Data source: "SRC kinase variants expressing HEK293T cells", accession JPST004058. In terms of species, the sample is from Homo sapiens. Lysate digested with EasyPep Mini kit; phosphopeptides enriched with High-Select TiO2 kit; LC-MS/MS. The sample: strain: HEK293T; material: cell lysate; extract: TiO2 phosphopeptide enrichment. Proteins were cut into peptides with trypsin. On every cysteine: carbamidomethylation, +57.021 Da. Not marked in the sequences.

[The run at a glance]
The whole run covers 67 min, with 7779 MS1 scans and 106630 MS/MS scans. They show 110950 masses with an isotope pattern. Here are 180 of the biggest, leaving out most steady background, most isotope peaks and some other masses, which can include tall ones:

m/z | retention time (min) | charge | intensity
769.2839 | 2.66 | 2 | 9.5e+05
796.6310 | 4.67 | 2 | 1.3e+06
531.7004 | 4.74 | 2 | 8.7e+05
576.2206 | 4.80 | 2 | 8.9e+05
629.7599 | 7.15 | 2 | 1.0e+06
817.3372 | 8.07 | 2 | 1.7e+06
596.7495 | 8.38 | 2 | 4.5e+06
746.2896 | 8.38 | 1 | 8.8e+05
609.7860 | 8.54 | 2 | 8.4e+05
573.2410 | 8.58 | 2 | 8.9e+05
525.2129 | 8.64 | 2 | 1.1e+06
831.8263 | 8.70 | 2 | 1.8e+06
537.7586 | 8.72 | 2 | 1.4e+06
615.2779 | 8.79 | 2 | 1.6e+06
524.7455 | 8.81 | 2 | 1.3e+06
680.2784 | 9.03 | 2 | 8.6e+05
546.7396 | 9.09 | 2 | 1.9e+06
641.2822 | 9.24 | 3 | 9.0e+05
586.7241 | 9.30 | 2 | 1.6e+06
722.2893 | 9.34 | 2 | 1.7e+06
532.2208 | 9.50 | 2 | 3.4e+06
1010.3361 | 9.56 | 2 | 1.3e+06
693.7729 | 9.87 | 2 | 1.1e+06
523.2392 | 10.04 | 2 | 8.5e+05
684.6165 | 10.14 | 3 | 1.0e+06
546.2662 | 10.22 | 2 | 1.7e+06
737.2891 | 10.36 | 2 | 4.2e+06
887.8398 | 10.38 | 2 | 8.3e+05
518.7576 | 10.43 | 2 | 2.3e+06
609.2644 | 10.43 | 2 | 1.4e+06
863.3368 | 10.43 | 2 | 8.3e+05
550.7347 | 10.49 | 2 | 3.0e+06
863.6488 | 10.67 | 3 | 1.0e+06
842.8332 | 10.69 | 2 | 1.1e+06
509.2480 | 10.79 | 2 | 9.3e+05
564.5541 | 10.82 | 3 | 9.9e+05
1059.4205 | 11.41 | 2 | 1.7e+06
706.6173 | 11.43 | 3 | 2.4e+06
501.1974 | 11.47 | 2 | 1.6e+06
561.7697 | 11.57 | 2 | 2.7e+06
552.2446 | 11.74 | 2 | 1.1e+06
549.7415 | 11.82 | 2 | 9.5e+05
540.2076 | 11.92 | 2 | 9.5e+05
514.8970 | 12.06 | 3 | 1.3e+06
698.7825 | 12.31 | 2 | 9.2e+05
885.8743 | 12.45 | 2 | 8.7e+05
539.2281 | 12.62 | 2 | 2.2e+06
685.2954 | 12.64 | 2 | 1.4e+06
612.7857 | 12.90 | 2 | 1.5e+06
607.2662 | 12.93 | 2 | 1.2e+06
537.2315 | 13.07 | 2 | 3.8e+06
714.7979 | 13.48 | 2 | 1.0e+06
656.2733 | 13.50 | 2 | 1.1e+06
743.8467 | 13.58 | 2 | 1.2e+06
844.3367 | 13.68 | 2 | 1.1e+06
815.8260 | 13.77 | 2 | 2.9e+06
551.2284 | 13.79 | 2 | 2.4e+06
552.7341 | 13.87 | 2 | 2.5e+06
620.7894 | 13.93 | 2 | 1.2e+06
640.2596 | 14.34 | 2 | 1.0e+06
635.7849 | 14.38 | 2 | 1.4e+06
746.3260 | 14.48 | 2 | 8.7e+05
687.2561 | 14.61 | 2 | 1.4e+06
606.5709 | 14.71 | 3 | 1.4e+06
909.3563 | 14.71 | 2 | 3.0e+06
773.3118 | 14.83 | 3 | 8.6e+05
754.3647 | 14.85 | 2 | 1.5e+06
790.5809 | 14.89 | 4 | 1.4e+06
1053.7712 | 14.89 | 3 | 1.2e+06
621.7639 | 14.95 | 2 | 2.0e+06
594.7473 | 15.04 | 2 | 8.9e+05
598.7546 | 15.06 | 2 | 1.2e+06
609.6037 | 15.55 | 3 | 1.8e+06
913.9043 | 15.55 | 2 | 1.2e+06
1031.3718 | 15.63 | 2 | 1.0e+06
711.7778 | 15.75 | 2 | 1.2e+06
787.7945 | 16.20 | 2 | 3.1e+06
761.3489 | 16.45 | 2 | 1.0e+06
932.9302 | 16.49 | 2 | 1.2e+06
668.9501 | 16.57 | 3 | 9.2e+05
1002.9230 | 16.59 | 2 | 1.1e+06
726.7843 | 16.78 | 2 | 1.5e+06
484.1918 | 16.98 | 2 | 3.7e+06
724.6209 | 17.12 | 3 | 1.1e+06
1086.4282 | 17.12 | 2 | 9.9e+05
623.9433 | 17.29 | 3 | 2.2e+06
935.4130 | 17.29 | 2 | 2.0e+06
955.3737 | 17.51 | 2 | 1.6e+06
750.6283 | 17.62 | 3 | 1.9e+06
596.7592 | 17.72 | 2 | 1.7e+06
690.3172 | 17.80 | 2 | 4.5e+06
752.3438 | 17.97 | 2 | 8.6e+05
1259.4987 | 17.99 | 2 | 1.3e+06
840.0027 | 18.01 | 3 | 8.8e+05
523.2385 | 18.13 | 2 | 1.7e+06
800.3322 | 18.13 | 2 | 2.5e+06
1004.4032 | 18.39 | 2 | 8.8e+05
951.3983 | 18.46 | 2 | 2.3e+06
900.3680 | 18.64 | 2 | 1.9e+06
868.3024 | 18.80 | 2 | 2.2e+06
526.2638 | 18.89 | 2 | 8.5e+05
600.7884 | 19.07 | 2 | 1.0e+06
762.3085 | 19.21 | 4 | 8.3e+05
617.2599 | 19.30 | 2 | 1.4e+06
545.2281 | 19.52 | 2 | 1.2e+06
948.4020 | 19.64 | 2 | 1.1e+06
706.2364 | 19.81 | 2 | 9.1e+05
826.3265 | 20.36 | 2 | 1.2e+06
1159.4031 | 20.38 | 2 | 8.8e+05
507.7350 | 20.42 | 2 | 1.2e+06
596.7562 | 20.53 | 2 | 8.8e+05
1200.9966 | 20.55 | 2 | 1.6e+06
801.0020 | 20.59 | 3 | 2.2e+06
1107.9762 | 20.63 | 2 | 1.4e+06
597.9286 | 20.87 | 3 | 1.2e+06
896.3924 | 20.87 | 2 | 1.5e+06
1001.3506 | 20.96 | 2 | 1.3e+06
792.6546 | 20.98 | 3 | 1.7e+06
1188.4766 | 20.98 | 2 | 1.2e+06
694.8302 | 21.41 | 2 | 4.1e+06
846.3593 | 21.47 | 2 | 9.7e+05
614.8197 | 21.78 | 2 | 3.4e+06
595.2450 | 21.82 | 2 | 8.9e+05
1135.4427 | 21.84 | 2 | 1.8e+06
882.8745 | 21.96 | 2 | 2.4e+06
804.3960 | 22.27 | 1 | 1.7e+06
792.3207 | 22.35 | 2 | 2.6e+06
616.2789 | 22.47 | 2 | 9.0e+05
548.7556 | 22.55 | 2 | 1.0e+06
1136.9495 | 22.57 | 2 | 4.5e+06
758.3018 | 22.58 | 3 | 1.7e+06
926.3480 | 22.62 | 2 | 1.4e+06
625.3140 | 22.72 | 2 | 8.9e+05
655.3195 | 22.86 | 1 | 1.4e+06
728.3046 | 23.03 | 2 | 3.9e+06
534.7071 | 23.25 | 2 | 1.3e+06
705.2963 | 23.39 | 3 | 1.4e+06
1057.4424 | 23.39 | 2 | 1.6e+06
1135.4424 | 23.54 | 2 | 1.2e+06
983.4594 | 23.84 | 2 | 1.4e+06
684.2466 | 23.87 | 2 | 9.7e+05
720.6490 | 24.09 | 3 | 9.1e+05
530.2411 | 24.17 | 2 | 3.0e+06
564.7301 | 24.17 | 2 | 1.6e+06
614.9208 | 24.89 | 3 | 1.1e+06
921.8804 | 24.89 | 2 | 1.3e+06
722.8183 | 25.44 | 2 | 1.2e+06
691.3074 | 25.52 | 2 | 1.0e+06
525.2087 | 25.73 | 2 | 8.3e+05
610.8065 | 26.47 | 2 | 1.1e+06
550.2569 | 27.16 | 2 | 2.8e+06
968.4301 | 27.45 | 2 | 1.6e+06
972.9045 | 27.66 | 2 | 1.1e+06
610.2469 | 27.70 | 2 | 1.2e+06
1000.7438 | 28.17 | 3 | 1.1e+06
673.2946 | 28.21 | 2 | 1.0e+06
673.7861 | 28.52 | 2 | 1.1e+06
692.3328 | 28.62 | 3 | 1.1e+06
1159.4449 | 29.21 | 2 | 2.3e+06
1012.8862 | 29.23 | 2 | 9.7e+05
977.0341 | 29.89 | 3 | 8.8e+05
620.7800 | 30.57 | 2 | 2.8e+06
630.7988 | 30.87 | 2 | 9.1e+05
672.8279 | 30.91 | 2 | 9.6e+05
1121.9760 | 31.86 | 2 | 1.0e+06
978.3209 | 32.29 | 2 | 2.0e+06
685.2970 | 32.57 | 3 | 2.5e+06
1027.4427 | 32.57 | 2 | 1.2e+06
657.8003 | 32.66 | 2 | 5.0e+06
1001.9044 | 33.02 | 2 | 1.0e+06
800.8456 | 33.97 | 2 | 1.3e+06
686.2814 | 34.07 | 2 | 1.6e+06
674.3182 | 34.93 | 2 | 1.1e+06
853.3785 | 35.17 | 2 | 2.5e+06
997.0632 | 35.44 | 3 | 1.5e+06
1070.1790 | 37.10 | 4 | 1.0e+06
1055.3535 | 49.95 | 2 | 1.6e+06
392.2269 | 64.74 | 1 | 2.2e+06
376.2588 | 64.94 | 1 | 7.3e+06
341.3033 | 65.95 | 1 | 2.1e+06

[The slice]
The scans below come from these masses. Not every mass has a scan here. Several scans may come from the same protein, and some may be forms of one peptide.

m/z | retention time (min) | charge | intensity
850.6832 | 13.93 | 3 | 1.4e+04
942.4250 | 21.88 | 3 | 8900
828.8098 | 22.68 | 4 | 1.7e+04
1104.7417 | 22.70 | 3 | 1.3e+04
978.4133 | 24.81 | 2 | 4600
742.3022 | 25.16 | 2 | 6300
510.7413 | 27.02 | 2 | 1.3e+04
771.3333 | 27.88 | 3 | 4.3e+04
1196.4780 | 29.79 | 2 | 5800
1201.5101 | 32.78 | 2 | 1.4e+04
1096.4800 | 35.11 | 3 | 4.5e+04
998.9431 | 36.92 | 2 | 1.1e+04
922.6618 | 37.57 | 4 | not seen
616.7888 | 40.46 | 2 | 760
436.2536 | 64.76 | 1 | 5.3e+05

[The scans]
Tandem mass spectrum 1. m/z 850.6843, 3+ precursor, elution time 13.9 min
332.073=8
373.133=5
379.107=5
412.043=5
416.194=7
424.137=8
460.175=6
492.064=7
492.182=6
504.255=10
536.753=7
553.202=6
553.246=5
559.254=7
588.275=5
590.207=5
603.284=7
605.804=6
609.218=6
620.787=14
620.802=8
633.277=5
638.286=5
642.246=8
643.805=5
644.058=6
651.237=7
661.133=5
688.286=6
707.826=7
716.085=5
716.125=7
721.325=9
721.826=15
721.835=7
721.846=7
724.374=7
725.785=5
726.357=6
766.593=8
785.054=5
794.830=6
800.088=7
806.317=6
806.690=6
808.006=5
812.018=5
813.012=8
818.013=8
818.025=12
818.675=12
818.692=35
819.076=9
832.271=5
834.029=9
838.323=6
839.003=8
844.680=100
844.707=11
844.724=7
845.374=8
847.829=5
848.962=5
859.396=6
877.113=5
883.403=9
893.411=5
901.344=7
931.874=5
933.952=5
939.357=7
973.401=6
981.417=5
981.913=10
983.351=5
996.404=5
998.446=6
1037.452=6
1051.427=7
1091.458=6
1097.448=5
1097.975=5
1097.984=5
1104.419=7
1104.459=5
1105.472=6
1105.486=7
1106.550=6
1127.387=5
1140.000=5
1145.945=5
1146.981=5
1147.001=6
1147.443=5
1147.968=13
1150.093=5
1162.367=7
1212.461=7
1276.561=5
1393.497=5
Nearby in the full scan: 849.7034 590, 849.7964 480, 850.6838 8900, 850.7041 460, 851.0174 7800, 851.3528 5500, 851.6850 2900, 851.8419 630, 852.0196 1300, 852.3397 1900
Interpretation: EQDSEVS[+79.9663]EDTKSEEKETEENK [0.35]; or EQDSEVSEDTKSEEKET[+79.9663]EENK [0.25]; or EQDSEVSEDTKS[+79.9663]EEKETEENK [0.20]; or EQDSEVSEDT[+79.9663]KSEEKETEENK [0.05]
Source protein: SWI/SNF complex subunit SMARCC1 (SMARCC1, Q92922)
Labelled peaks for the leading candidate: {"precursor-H2O³⁺": 844.680, "precursor-H3PO4³⁺": 818.025, "y16²⁺ M+1": 981.913, "b15²⁺": 901.344, "y9-H2O²⁺": 559.254, "b4": 460.175, "y12²⁺": 726.357, "b6": 688.286, "b3": 373.133, "y16²⁺": 981.417, "y19-H3PO4²⁺": 1097.975, "y19²⁺": 1146.981, "y15²⁺": 931.874}

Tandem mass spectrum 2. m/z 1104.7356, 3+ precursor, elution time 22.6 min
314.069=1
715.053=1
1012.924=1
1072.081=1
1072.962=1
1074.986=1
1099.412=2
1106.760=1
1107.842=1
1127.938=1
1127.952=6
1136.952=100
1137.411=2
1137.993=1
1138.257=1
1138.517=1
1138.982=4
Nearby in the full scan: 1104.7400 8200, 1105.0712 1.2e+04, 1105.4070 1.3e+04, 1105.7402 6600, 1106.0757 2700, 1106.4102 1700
Interpretation: HVTLPS[+79.9663]S[+79.9663]PRSNT[+79.9663]PMGDKDDDDDDDADEK [0.10]; or HVTLPSS[+79.9663]PRS[+79.9663]NT[+79.9663]PMGDKDDDDDDDADEK [0.10]; or HVT[+79.9663]LPSS[+79.9663]PRSNT[+79.9663]PMGDKDDDDDDDADEK [0.05]; or HVTLPS[+79.9663]S[+79.9663]PRS[+79.9663]NTPMGDKDDDDDDDADEK [0.05]; or anything else [0.70]
Source protein: E3 ubiquitin-protein ligase UBR4 (UBR4, Q5T4S7), if the peptide is right
Labelled peaks for the leading candidate: {"precursor-H3PO4³⁺": 1072.081}

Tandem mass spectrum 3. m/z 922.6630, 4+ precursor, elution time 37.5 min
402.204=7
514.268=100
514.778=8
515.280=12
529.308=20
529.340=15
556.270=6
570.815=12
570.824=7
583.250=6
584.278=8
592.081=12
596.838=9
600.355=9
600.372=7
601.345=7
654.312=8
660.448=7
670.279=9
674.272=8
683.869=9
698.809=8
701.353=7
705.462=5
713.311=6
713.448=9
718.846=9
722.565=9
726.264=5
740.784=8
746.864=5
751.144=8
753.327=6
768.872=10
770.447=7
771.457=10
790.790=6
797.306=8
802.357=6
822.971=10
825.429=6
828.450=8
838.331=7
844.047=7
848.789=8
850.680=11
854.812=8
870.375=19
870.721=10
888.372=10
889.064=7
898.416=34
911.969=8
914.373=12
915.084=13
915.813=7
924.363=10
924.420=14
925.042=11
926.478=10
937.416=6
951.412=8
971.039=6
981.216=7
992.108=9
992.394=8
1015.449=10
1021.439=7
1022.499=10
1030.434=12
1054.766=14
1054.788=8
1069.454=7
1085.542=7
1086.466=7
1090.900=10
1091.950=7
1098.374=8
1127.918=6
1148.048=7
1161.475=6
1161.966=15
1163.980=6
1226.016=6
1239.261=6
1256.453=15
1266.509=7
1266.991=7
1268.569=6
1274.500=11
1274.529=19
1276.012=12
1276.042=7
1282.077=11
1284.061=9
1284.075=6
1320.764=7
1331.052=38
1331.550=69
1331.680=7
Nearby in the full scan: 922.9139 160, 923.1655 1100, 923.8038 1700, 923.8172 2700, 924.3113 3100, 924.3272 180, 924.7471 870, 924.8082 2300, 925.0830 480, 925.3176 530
Interpretation: ENSGPVENGVS[+79.9663]DQEGEEQAREPELPCGLAPAVSR [0.70]; or ENS[+79.9663]GPVENGVSDQEGEEQAREPELPCGLAPAVSR [0.20]
Source protein: Gem-associated protein 5 (GEMIN5, Q8TEQ6)
Labelled peaks for the leading candidate: {"y10²⁺": 514.268, "b24²⁺ M+1": 1331.550, "b24²⁺": 1331.052, "y5": 529.308, "y11²⁺": 570.815, "b23²⁺": 1274.500, "b24-H3PO4²⁺": 1282.077, "y6": 600.355, "y13²⁺": 683.869, "b6": 584.278, "y8": 770.447, "y21²⁺": 1148.048, "b21²⁺": 1161.475, "b7": 713.311, "a6": 556.270}

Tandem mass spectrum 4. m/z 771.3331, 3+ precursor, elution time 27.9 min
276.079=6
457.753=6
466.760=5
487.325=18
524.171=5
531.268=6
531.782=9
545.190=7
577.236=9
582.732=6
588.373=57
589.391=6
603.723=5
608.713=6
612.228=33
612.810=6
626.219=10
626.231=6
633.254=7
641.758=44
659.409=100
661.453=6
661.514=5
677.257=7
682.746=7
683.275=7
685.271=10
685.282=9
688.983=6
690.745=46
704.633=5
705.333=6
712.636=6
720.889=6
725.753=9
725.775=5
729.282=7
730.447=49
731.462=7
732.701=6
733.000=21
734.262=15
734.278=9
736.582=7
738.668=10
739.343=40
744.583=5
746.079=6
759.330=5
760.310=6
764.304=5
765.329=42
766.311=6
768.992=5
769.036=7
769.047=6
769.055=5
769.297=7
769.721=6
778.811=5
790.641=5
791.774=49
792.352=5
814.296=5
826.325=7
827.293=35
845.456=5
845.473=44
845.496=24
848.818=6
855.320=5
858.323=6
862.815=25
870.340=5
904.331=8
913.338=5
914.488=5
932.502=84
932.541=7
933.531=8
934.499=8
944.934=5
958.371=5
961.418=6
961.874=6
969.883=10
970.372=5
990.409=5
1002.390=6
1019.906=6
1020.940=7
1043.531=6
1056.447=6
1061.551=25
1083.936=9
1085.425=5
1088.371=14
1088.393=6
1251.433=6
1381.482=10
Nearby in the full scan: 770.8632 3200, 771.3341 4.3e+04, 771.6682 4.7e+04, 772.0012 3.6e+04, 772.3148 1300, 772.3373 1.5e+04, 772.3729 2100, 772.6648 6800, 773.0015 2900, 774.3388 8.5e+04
Interpretation: T[+79.9663]GSTSSKEDDYESDAATIVQK [0.25]; or TGSTS[+79.9663]SKEDDYESDAATIVQK [0.25]; or TGS[+79.9663]TSSKEDDYESDAATIVQK [0.15]; or TGSTSS[+79.9663]KEDDYESDAATIVQK [0.15]; or anything else [0.20]
Source protein: E3 ubiquitin-protein ligase UBR4 (UBR4, Q5T4S7)
Labelled peaks for the leading candidate: {"y6": 659.409, "y9": 932.502, "y5": 588.373, "y7": 730.447, "b14²⁺": 791.774, "b12²⁺": 690.745, "b12-H3PO4²⁺": 641.758, "y8": 845.473, "precursor-H2O³⁺": 765.329, "b15²⁺": 827.293, "y10": 1061.551, "b16²⁺": 862.815, "y4": 487.325, "b13²⁺": 734.262, "b10": 1088.371, "b13-H3PO4²⁺": 685.271, "precursor-H3PO4³⁺": 738.668, "b18²⁺": 969.883, "b11²⁺": 626.219, "b11-H3PO4²⁺": 577.236, "b13-NH3²⁺": 725.753, "b17-H2O²⁺": 904.331, "b7": 729.282, "y9-H2O²⁺": 457.753, "b8": 858.323, "y10-H2O": 1043.531, "b11": 1251.433, "y11²⁺": 612.810, "b17²⁺": 913.338, "y14²⁺": 792.352, "y9-H2O": 914.488, "b10-H3PO4": 990.409, "y9²⁺": 466.760}

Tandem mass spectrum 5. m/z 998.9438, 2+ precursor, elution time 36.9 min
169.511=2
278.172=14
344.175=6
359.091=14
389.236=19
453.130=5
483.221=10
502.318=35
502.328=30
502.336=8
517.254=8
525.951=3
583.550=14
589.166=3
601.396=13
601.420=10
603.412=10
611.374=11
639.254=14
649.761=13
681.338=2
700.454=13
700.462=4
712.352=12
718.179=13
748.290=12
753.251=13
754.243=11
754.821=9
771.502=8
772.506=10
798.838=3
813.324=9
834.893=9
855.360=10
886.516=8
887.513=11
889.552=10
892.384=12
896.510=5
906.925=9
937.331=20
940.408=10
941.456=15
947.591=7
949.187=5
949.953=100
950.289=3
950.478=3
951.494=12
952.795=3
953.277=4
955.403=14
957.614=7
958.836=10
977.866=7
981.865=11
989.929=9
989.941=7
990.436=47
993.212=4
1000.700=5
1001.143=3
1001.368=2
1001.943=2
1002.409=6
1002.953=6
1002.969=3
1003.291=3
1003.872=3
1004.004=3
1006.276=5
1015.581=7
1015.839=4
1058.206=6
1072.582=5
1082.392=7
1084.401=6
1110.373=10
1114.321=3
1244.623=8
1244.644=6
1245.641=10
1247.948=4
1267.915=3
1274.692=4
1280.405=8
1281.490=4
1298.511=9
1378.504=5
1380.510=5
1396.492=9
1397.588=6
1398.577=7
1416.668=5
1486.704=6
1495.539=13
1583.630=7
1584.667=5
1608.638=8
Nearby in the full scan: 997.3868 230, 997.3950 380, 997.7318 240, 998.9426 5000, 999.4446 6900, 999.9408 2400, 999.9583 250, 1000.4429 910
Interpretation: VNEAS[+79.9663]GDGDGEDAVVILEK [0.99]
Source protein: m7GpppX diphosphatase (DCPS, Q96C86)
Labelled peaks: {"precursor-H3PO4²⁺": 949.953, "precursor-NH3²⁺": 990.436, "y4": 502.328, "y3": 389.236, "y5": 601.396, "b7": 753.251, "b15": 1495.539, "y17²⁺": 892.384, "b5-H3PO4": 483.221, "y18-H2O²⁺": 940.408, "b14-H3PO4": 1298.511, "b14": 1396.492, "b13-NH3": 1280.405, "y7": 771.502, "b16": 1608.638, "y8": 886.516, "precursor-H2O²⁺": 989.941, "y9": 1015.581, "b15-H3PO4": 1397.588, "y12": 1244.644, "b14-H2O": 1378.504, "y10": 1072.582, "y14": 1416.668, "y6": 700.462}

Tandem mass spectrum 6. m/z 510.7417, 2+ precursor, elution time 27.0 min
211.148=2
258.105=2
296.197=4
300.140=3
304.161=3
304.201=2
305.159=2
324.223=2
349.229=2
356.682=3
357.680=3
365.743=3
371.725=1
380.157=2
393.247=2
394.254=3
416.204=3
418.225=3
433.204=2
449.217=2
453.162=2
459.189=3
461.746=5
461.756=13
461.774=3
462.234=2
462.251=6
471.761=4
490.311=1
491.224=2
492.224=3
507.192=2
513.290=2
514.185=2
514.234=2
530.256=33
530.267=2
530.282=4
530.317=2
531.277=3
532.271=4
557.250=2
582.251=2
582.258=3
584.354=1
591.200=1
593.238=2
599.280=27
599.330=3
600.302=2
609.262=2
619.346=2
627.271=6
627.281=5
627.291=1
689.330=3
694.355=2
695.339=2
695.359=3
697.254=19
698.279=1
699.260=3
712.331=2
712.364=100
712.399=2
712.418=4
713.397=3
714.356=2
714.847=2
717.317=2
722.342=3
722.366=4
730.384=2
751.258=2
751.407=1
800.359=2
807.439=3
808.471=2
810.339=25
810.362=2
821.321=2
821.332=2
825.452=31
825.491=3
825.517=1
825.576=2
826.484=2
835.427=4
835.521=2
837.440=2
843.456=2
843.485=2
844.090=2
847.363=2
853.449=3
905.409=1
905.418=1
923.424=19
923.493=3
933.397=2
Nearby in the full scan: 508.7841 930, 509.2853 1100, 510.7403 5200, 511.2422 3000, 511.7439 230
Interpretation: PLLS[+79.9663]PEER [0.99]
Source protein: Rho GTPase-activating protein 29 (ARHGAP29, Q52LW3)
Labelled peaks: {"y6-H3PO4": 712.364, "y4": 530.256, "y7-H3PO4": 825.452, "y5-H3PO4": 599.280, "y6": 810.339, "y7": 923.424, "y5": 697.254, "precursor-H3PO4²⁺": 461.756, "y2": 304.161, "y6-H3PO4²⁺": 356.682, "a6": 689.330, "y5-H3PO4²⁺": 300.140, "b4-H3PO4": 393.247, "b4": 491.224, "y3": 433.204, "b6": 717.317, "b6-H3PO4": 619.346, "y7-H2O": 905.409}

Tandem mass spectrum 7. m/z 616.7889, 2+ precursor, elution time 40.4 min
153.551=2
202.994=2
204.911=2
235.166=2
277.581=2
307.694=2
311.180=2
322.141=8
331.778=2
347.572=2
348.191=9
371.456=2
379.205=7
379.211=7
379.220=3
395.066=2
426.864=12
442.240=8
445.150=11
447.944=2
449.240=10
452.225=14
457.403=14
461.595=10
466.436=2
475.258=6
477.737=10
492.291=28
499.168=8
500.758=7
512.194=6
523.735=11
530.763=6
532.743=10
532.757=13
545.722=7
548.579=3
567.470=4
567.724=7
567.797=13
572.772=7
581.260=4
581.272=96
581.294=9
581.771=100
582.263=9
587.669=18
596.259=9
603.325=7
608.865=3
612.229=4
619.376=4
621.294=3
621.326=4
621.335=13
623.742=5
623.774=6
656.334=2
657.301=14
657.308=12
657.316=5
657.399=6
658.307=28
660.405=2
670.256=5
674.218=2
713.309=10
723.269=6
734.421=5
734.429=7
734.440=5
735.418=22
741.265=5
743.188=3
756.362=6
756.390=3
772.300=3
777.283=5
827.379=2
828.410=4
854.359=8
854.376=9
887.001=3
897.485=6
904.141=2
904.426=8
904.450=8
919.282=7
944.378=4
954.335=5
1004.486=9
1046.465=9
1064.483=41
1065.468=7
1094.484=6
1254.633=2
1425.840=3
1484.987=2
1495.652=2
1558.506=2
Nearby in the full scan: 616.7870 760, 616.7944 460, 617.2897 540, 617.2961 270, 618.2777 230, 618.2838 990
Interpretation: APSY[+79.9663]IEIFGR [0.90]; or APS[+79.9663]YIEIFGR [0.05]
Source protein: E3 ubiquitin-protein ligase UBR4 (UBR4, Q5T4S7)
Labelled peaks for the leading candidate: {"y9²⁺ M+1": 581.771, "y9²⁺": 581.272, "y8": 1064.483, "y4": 492.291, "precursor-H3PO4²⁺": 567.797, "y5": 621.335, "y8-H2O²⁺": 523.735, "y8²⁺": 532.743, "b7": 854.376, "y8-H2O": 1046.465, "b4": 499.168, "y5-H2O": 603.325, "y3": 379.211, "y4-NH3": 475.258, "b6-H2O": 723.269, "y6": 734.421}

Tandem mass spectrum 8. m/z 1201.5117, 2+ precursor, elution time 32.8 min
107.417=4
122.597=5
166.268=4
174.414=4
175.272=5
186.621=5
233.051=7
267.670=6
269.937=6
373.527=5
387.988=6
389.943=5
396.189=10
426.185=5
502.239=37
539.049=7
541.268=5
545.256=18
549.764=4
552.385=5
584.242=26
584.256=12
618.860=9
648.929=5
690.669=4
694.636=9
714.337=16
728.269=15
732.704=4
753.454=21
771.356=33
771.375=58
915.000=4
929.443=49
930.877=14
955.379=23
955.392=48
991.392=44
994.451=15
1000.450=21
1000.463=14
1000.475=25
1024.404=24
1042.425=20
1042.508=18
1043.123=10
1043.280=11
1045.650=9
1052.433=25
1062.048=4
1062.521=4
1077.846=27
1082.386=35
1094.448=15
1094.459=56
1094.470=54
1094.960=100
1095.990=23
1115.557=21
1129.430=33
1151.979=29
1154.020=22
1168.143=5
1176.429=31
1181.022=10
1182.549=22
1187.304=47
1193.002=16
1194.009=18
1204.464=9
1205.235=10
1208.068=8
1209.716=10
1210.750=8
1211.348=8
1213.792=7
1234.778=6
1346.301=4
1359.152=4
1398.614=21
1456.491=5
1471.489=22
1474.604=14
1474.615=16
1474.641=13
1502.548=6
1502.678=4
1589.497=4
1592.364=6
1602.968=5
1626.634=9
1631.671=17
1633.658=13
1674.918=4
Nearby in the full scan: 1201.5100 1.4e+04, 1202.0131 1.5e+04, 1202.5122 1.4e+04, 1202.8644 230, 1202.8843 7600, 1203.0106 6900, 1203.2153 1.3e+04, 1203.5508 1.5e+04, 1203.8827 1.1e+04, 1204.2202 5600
Interpretation: VDPTY[+79.9663]GLESSCIAGTGPDEPEK [0.90]
Source protein: SWI/SNF complex subunit SMARCC1 (SMARCC1, Q92922)
Labelled peaks: {"y20²⁺ M+1": 1094.960, "y20²⁺": 1094.459, "y7": 771.356, "b10": 1129.430, "y21²⁺": 1151.979, "b9-H2O": 1024.404, "b8": 955.379, "b9": 1042.425, "b15": 1631.671, "y6": 714.337, "precursor-NH3²⁺": 1193.002, "y10": 1000.463}

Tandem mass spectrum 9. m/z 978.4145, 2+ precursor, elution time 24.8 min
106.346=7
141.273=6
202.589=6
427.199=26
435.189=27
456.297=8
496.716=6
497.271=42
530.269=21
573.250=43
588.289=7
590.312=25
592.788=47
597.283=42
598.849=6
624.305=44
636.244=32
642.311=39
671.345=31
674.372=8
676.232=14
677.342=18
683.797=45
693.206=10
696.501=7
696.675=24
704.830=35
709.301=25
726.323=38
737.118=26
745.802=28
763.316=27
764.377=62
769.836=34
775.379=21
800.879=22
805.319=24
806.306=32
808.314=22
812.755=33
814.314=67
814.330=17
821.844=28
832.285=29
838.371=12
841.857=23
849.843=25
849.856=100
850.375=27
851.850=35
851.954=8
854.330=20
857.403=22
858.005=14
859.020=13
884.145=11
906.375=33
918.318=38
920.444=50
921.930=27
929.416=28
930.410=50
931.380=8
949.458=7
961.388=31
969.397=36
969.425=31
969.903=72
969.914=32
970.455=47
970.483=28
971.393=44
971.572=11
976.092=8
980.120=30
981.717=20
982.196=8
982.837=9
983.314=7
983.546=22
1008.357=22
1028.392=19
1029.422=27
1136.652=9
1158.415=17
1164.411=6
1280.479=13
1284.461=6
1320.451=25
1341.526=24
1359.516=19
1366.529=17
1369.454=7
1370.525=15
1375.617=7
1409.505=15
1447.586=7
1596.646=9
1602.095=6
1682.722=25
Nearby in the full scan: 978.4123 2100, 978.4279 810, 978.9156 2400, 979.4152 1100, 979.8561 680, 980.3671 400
Interpretation: QEPLEEDS[+79.9663]PSSSSAGLDK [0.70]; or QEPLEEDSPS[+79.9663]SSSAGLDK [0.15]
Source protein: Fos-related antigen 2 (FOSL2, P15408)
Labelled peaks for the leading candidate: {"y16²⁺": 849.856, "precursor-NH3²⁺": 969.903, "y8": 764.377, "b5": 597.283, "b6": 726.323, "precursor-H2O²⁺": 969.397, "precursor-H3PO4²⁺": 929.416, "y6": 590.312, "b6-NH3": 709.301, "y13-H2O": 1341.526, "y16-H3PO4²⁺": 800.879, "b8": 1008.357, "y13": 1359.516, "y7": 677.342, "b12": 1366.529}

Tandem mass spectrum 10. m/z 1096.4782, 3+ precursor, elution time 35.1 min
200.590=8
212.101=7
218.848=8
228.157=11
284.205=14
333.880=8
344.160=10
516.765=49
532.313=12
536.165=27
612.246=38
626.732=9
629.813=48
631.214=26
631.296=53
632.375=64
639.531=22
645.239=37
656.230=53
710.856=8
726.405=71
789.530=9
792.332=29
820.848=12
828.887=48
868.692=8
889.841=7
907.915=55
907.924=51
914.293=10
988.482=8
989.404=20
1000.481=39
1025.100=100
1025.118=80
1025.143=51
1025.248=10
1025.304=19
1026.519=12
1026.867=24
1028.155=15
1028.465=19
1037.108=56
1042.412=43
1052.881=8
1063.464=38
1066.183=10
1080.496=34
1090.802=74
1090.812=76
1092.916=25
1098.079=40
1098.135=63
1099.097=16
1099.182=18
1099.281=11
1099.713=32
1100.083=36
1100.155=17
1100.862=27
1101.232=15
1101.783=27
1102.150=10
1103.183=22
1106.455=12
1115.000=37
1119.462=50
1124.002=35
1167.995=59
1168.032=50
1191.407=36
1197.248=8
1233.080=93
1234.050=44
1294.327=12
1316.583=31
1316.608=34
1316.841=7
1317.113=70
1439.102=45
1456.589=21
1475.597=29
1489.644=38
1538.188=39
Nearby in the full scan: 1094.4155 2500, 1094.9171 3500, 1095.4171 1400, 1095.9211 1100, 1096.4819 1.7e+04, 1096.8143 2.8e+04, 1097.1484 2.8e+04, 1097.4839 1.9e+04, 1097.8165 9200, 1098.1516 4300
Interpretation: VDPTY[+79.9663]GLESSCIAGTGPDEPEKLEGAEEEK [0.60]; or anything else [0.40]
Source protein: SWI/SNF complex subunit SMARCC1 (SMARCC1, Q92922), if the peptide is right
Labelled peaks: {"y28³⁺": 1025.118, "precursor-NH3³⁺": 1090.802, "y25²⁺ M+1": 1317.113, "y17²⁺": 907.915, "b5": 656.230, "y9²⁺": 516.765, "y11²⁺": 629.813, "y15²⁺": 828.887, "b9": 1042.412, "y29³⁺": 1063.464, "y21-NH3²⁺": 1115.000, "y25²⁺": 1316.608}

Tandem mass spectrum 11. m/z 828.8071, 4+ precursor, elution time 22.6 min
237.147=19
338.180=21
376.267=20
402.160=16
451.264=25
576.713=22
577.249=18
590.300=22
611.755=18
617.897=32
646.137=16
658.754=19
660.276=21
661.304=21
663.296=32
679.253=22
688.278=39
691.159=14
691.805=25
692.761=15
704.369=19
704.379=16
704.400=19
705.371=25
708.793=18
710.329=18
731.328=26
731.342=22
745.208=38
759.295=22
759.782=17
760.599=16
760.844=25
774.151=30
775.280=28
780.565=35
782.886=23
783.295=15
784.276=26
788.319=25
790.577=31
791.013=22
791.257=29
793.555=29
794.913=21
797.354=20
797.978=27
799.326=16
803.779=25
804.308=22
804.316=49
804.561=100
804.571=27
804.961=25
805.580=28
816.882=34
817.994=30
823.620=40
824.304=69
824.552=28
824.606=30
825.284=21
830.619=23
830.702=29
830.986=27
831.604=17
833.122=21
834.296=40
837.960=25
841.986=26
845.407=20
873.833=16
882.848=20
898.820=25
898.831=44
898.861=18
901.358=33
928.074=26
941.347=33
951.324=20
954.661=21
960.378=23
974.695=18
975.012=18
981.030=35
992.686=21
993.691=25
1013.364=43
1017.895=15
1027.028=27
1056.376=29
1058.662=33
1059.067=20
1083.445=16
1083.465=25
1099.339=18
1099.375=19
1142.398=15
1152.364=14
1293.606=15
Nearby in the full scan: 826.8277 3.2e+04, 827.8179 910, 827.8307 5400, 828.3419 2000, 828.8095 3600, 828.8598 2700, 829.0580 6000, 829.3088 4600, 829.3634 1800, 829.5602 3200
Interpretation: unassigned

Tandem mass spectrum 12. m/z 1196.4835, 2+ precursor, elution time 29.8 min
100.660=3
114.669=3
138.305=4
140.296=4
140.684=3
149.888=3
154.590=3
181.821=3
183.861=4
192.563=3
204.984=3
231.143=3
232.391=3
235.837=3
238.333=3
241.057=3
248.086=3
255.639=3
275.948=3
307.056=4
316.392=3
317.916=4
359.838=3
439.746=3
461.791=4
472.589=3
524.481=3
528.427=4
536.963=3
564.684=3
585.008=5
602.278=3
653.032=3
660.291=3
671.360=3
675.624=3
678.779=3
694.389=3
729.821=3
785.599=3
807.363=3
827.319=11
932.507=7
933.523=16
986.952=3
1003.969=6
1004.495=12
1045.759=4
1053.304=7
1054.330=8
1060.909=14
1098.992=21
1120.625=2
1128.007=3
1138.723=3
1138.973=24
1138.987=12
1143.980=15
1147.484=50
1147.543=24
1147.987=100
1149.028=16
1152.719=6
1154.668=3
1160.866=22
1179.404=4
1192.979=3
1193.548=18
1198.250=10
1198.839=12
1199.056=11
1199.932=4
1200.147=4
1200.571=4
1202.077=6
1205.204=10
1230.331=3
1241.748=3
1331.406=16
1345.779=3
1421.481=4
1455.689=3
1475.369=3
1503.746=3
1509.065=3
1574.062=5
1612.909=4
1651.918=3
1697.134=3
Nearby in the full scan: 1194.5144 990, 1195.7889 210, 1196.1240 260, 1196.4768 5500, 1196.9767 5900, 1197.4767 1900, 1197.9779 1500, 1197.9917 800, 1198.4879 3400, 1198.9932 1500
Interpretation: T[+79.9663]GSTSS[+79.9663]KEDDYESDAATIVQK [0.15]; or T[+79.9663]GSTS[+79.9663]SKEDDYESDAATIVQK [0.15]; or T[+79.9663]GS[+79.9663]TSSKEDDYESDAATIVQK [0.10]; or T[+79.9663]GST[+79.9663]SSKEDDYESDAATIVQK [0.05]; or anything else [0.55]
Source protein: E3 ubiquitin-protein ligase UBR4 (UBR4, Q5T4S7), if the peptide is right
Labelled peaks for the leading candidate: {"precursor-H3PO4²⁺ M+1": 1147.987, "precursor-H3PO4²⁺": 1147.484, "b11": 1331.406, "b9": 1053.304, "y9": 932.507}

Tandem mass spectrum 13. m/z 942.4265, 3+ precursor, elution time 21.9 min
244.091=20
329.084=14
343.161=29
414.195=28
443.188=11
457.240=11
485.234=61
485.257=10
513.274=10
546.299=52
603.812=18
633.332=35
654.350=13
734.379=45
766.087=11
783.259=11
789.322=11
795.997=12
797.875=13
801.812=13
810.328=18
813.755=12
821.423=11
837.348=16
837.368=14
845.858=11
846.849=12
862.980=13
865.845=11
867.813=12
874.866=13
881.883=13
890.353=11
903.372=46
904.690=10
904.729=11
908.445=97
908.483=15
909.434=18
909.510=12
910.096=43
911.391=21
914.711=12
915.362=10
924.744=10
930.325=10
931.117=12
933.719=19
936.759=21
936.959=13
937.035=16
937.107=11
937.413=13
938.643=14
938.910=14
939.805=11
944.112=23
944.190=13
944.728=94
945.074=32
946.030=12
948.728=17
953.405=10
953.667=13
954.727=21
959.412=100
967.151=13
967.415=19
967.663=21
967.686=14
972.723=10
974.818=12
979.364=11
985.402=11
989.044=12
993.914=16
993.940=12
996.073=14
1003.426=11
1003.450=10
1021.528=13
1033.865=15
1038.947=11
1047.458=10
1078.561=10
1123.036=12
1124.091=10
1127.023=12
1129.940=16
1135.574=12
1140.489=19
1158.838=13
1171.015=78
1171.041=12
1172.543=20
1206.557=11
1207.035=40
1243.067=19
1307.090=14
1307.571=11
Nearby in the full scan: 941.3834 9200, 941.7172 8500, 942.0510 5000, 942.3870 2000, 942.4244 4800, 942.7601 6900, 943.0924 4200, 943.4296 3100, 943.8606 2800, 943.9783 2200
Interpretation: VNEAAPEKPQDDS[+79.9663]GTAGGISSTSASVNR [0.60]; or VNEAAPEKPQDDSGT[+79.9663]AGGISSTSASVNR [0.40]
Source protein: E3 ubiquitin-protein ligase UBR4 (UBR4, Q5T4S7)
Labelled peaks for the leading candidate: {"b19²⁺": 959.412, "y9": 908.445, "y23²⁺": 1171.015, "b5": 485.234, "y5": 546.299, "y7": 734.379, "y6": 633.332, "b3": 343.161, "b4": 414.195, "precursor-NH3³⁺": 936.759, "b23²⁺": 1140.489, "b15²⁺": 810.328, "y13²⁺": 603.812, "y20²⁺": 993.914, "b16-NH3²⁺": 837.348, "b15-NH3²⁺": 801.812, "y10": 1021.528, "b24-H3PO4²⁺": 1127.023, "y12": 1135.574, "y8": 821.423, "b16²⁺": 845.858, "b17-NH3²⁺": 865.845, "y24²⁺": 1206.557, "a5": 457.240, "y20-NH3²⁺": 985.402, "y11": 1078.561}

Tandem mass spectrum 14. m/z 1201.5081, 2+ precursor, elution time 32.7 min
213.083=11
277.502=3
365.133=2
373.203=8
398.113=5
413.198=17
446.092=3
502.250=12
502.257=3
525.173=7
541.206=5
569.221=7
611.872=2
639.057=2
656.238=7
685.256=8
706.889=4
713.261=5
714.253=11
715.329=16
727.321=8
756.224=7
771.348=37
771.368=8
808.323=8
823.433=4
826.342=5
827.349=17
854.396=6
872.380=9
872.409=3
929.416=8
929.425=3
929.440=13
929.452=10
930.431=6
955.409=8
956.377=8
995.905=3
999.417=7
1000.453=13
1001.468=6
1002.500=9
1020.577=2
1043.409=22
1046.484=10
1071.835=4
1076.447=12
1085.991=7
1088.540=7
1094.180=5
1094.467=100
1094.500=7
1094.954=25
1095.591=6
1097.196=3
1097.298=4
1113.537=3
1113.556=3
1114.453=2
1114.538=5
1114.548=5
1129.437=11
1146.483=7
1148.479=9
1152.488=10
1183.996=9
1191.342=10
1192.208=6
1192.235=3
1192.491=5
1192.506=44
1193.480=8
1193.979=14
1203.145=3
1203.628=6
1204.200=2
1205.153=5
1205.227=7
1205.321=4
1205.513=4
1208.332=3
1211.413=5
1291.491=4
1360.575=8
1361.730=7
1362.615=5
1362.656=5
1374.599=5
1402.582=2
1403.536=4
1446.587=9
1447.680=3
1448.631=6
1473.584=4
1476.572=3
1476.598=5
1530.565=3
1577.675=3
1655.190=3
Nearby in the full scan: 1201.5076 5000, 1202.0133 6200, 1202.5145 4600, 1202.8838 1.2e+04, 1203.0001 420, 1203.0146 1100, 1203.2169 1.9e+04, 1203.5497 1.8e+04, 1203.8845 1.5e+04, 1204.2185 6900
The same precursor as scan 8 and at about the same time. Shared peaks include that scan's b10, y7, y10 and y20²⁺.
Interpretation: VDPTY[+79.9663]GLESSCIAGTGPDEPEK [0.99]
Source protein: SWI/SNF complex subunit SMARCC1 (SMARCC1, Q92922)
Labelled peaks: {"y20²⁺": 1094.467, "precursor-H2O²⁺": 1192.506, "y7": 771.348, "b4": 413.198, "y14-H2O²⁺": 715.329, "y10": 1000.453, "y4": 502.250, "b10": 1129.437, "a6": 685.256, "y3": 373.203, "b7-H2O": 808.323, "b5": 656.238, "y8-H2O": 854.396, "b6": 713.261, "b7": 826.342, "b13": 1473.584, "y9": 929.425, "y11": 1113.537, "y8": 872.409, "b12": 1402.582}

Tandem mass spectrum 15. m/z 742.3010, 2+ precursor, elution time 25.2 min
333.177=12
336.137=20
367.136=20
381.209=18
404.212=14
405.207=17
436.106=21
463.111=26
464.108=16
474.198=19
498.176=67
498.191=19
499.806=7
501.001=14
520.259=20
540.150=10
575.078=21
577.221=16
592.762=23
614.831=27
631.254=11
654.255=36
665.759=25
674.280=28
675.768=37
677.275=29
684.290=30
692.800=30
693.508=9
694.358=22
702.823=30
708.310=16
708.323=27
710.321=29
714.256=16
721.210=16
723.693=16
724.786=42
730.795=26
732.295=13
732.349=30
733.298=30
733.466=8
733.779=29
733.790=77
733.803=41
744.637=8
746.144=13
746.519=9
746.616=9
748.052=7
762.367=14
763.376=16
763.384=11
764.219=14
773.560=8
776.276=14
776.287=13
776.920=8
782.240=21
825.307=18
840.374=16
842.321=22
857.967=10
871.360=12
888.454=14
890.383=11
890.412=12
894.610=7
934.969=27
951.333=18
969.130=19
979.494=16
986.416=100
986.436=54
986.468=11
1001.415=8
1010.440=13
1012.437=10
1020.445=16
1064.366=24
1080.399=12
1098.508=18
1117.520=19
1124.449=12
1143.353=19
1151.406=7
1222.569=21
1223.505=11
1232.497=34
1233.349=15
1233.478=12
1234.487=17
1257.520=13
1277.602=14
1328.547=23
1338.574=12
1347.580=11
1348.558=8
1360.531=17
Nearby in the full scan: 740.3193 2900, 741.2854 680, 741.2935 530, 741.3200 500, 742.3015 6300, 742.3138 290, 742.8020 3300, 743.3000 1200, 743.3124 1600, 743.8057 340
Interpretation: HNDMPIY[+79.9663]EAADK [0.99]
Source protein: E3 ubiquitin-protein ligase UBR4 (UBR4, Q5T4S7)
Labelled peaks: {"y8": 986.416, "precursor-NH3²⁺": 733.790, "b4": 498.176, "int(PIY[+79.9663]EA)": 654.255, "y10": 1232.497, "precursor-H2O²⁺": 733.298, "y11-H2O": 1328.547, "b3": 367.136, "b7": 951.333, "b6": 708.310, "b5-H2O": 577.221, "y4": 404.212, "y6": 776.287, "y7-H2O": 871.360, "b8": 1080.399, "y3": 333.177, "b9": 1151.406}

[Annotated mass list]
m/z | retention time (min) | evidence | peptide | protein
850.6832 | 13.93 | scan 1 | EQDSEVS[+79.9663]EDTKSEEKETEENK (site uncertain) | SMARCC1
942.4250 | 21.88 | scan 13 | VNEAAPEKPQDDS[+79.9663]GTAGGISSTSASVNR (site uncertain) | UBR4
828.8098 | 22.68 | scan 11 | unassigned | -
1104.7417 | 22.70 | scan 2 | HVTLPS[+79.9663]S[+79.9663]PRSNT[+79.9663]PMGDKDDDDDDDADEK (only a guess) | UBR4, if the peptide is right
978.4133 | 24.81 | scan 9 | QEPLEEDS[+79.9663]PSSSSAGLDK (site uncertain) | FOSL2
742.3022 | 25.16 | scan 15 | HNDMPIY[+79.9663]EAADK | UBR4
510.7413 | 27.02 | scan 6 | PLLS[+79.9663]PEER | ARHGAP29
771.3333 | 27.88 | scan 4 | T[+79.9663]GSTSSKEDDYESDAATIVQK (site uncertain) | UBR4
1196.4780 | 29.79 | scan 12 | T[+79.9663]GSTSS[+79.9663]KEDDYESDAATIVQK (only a guess) | UBR4, if the peptide is right
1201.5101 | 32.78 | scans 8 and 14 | VDPTY[+79.9663]GLESSCIAGTGPDEPEK | SMARCC1
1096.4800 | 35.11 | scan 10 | VDPTY[+79.9663]GLESSCIAGTGPDEPEKLEGAEEEK (uncertain) | SMARCC1, if the peptide is right
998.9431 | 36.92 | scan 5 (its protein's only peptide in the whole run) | VNEAS[+79.9663]GDGDGEDAVVILEK | DCPS (rests on one peptide)
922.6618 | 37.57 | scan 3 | ENSGPVENGVS[+79.9663]DQEGEEQAREPELPCGLAPAVSR (site uncertain) | GEMIN5
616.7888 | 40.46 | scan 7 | APSY[+79.9663]IEIFGR (site uncertain) | UBR4
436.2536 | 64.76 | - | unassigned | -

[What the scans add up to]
- Scans 1, 8 and 14: 2 peptides of SWI/SNF complex subunit SMARCC1 (SMARCC1, Q92922). These scans cover residues 751-772 and 819-839 of its 1105 residues. Scan 10 may belong here too.
- Scans 4, 7, 13 and 15: 4 peptides of E3 ubiquitin-protein ligase UBR4 (UBR4, Q5T4S7). These scans cover residues 360-380, 2364-2373, 3767-3794 and 5129-5140 of its 5183 residues. Scans 2 and 12 may belong here too.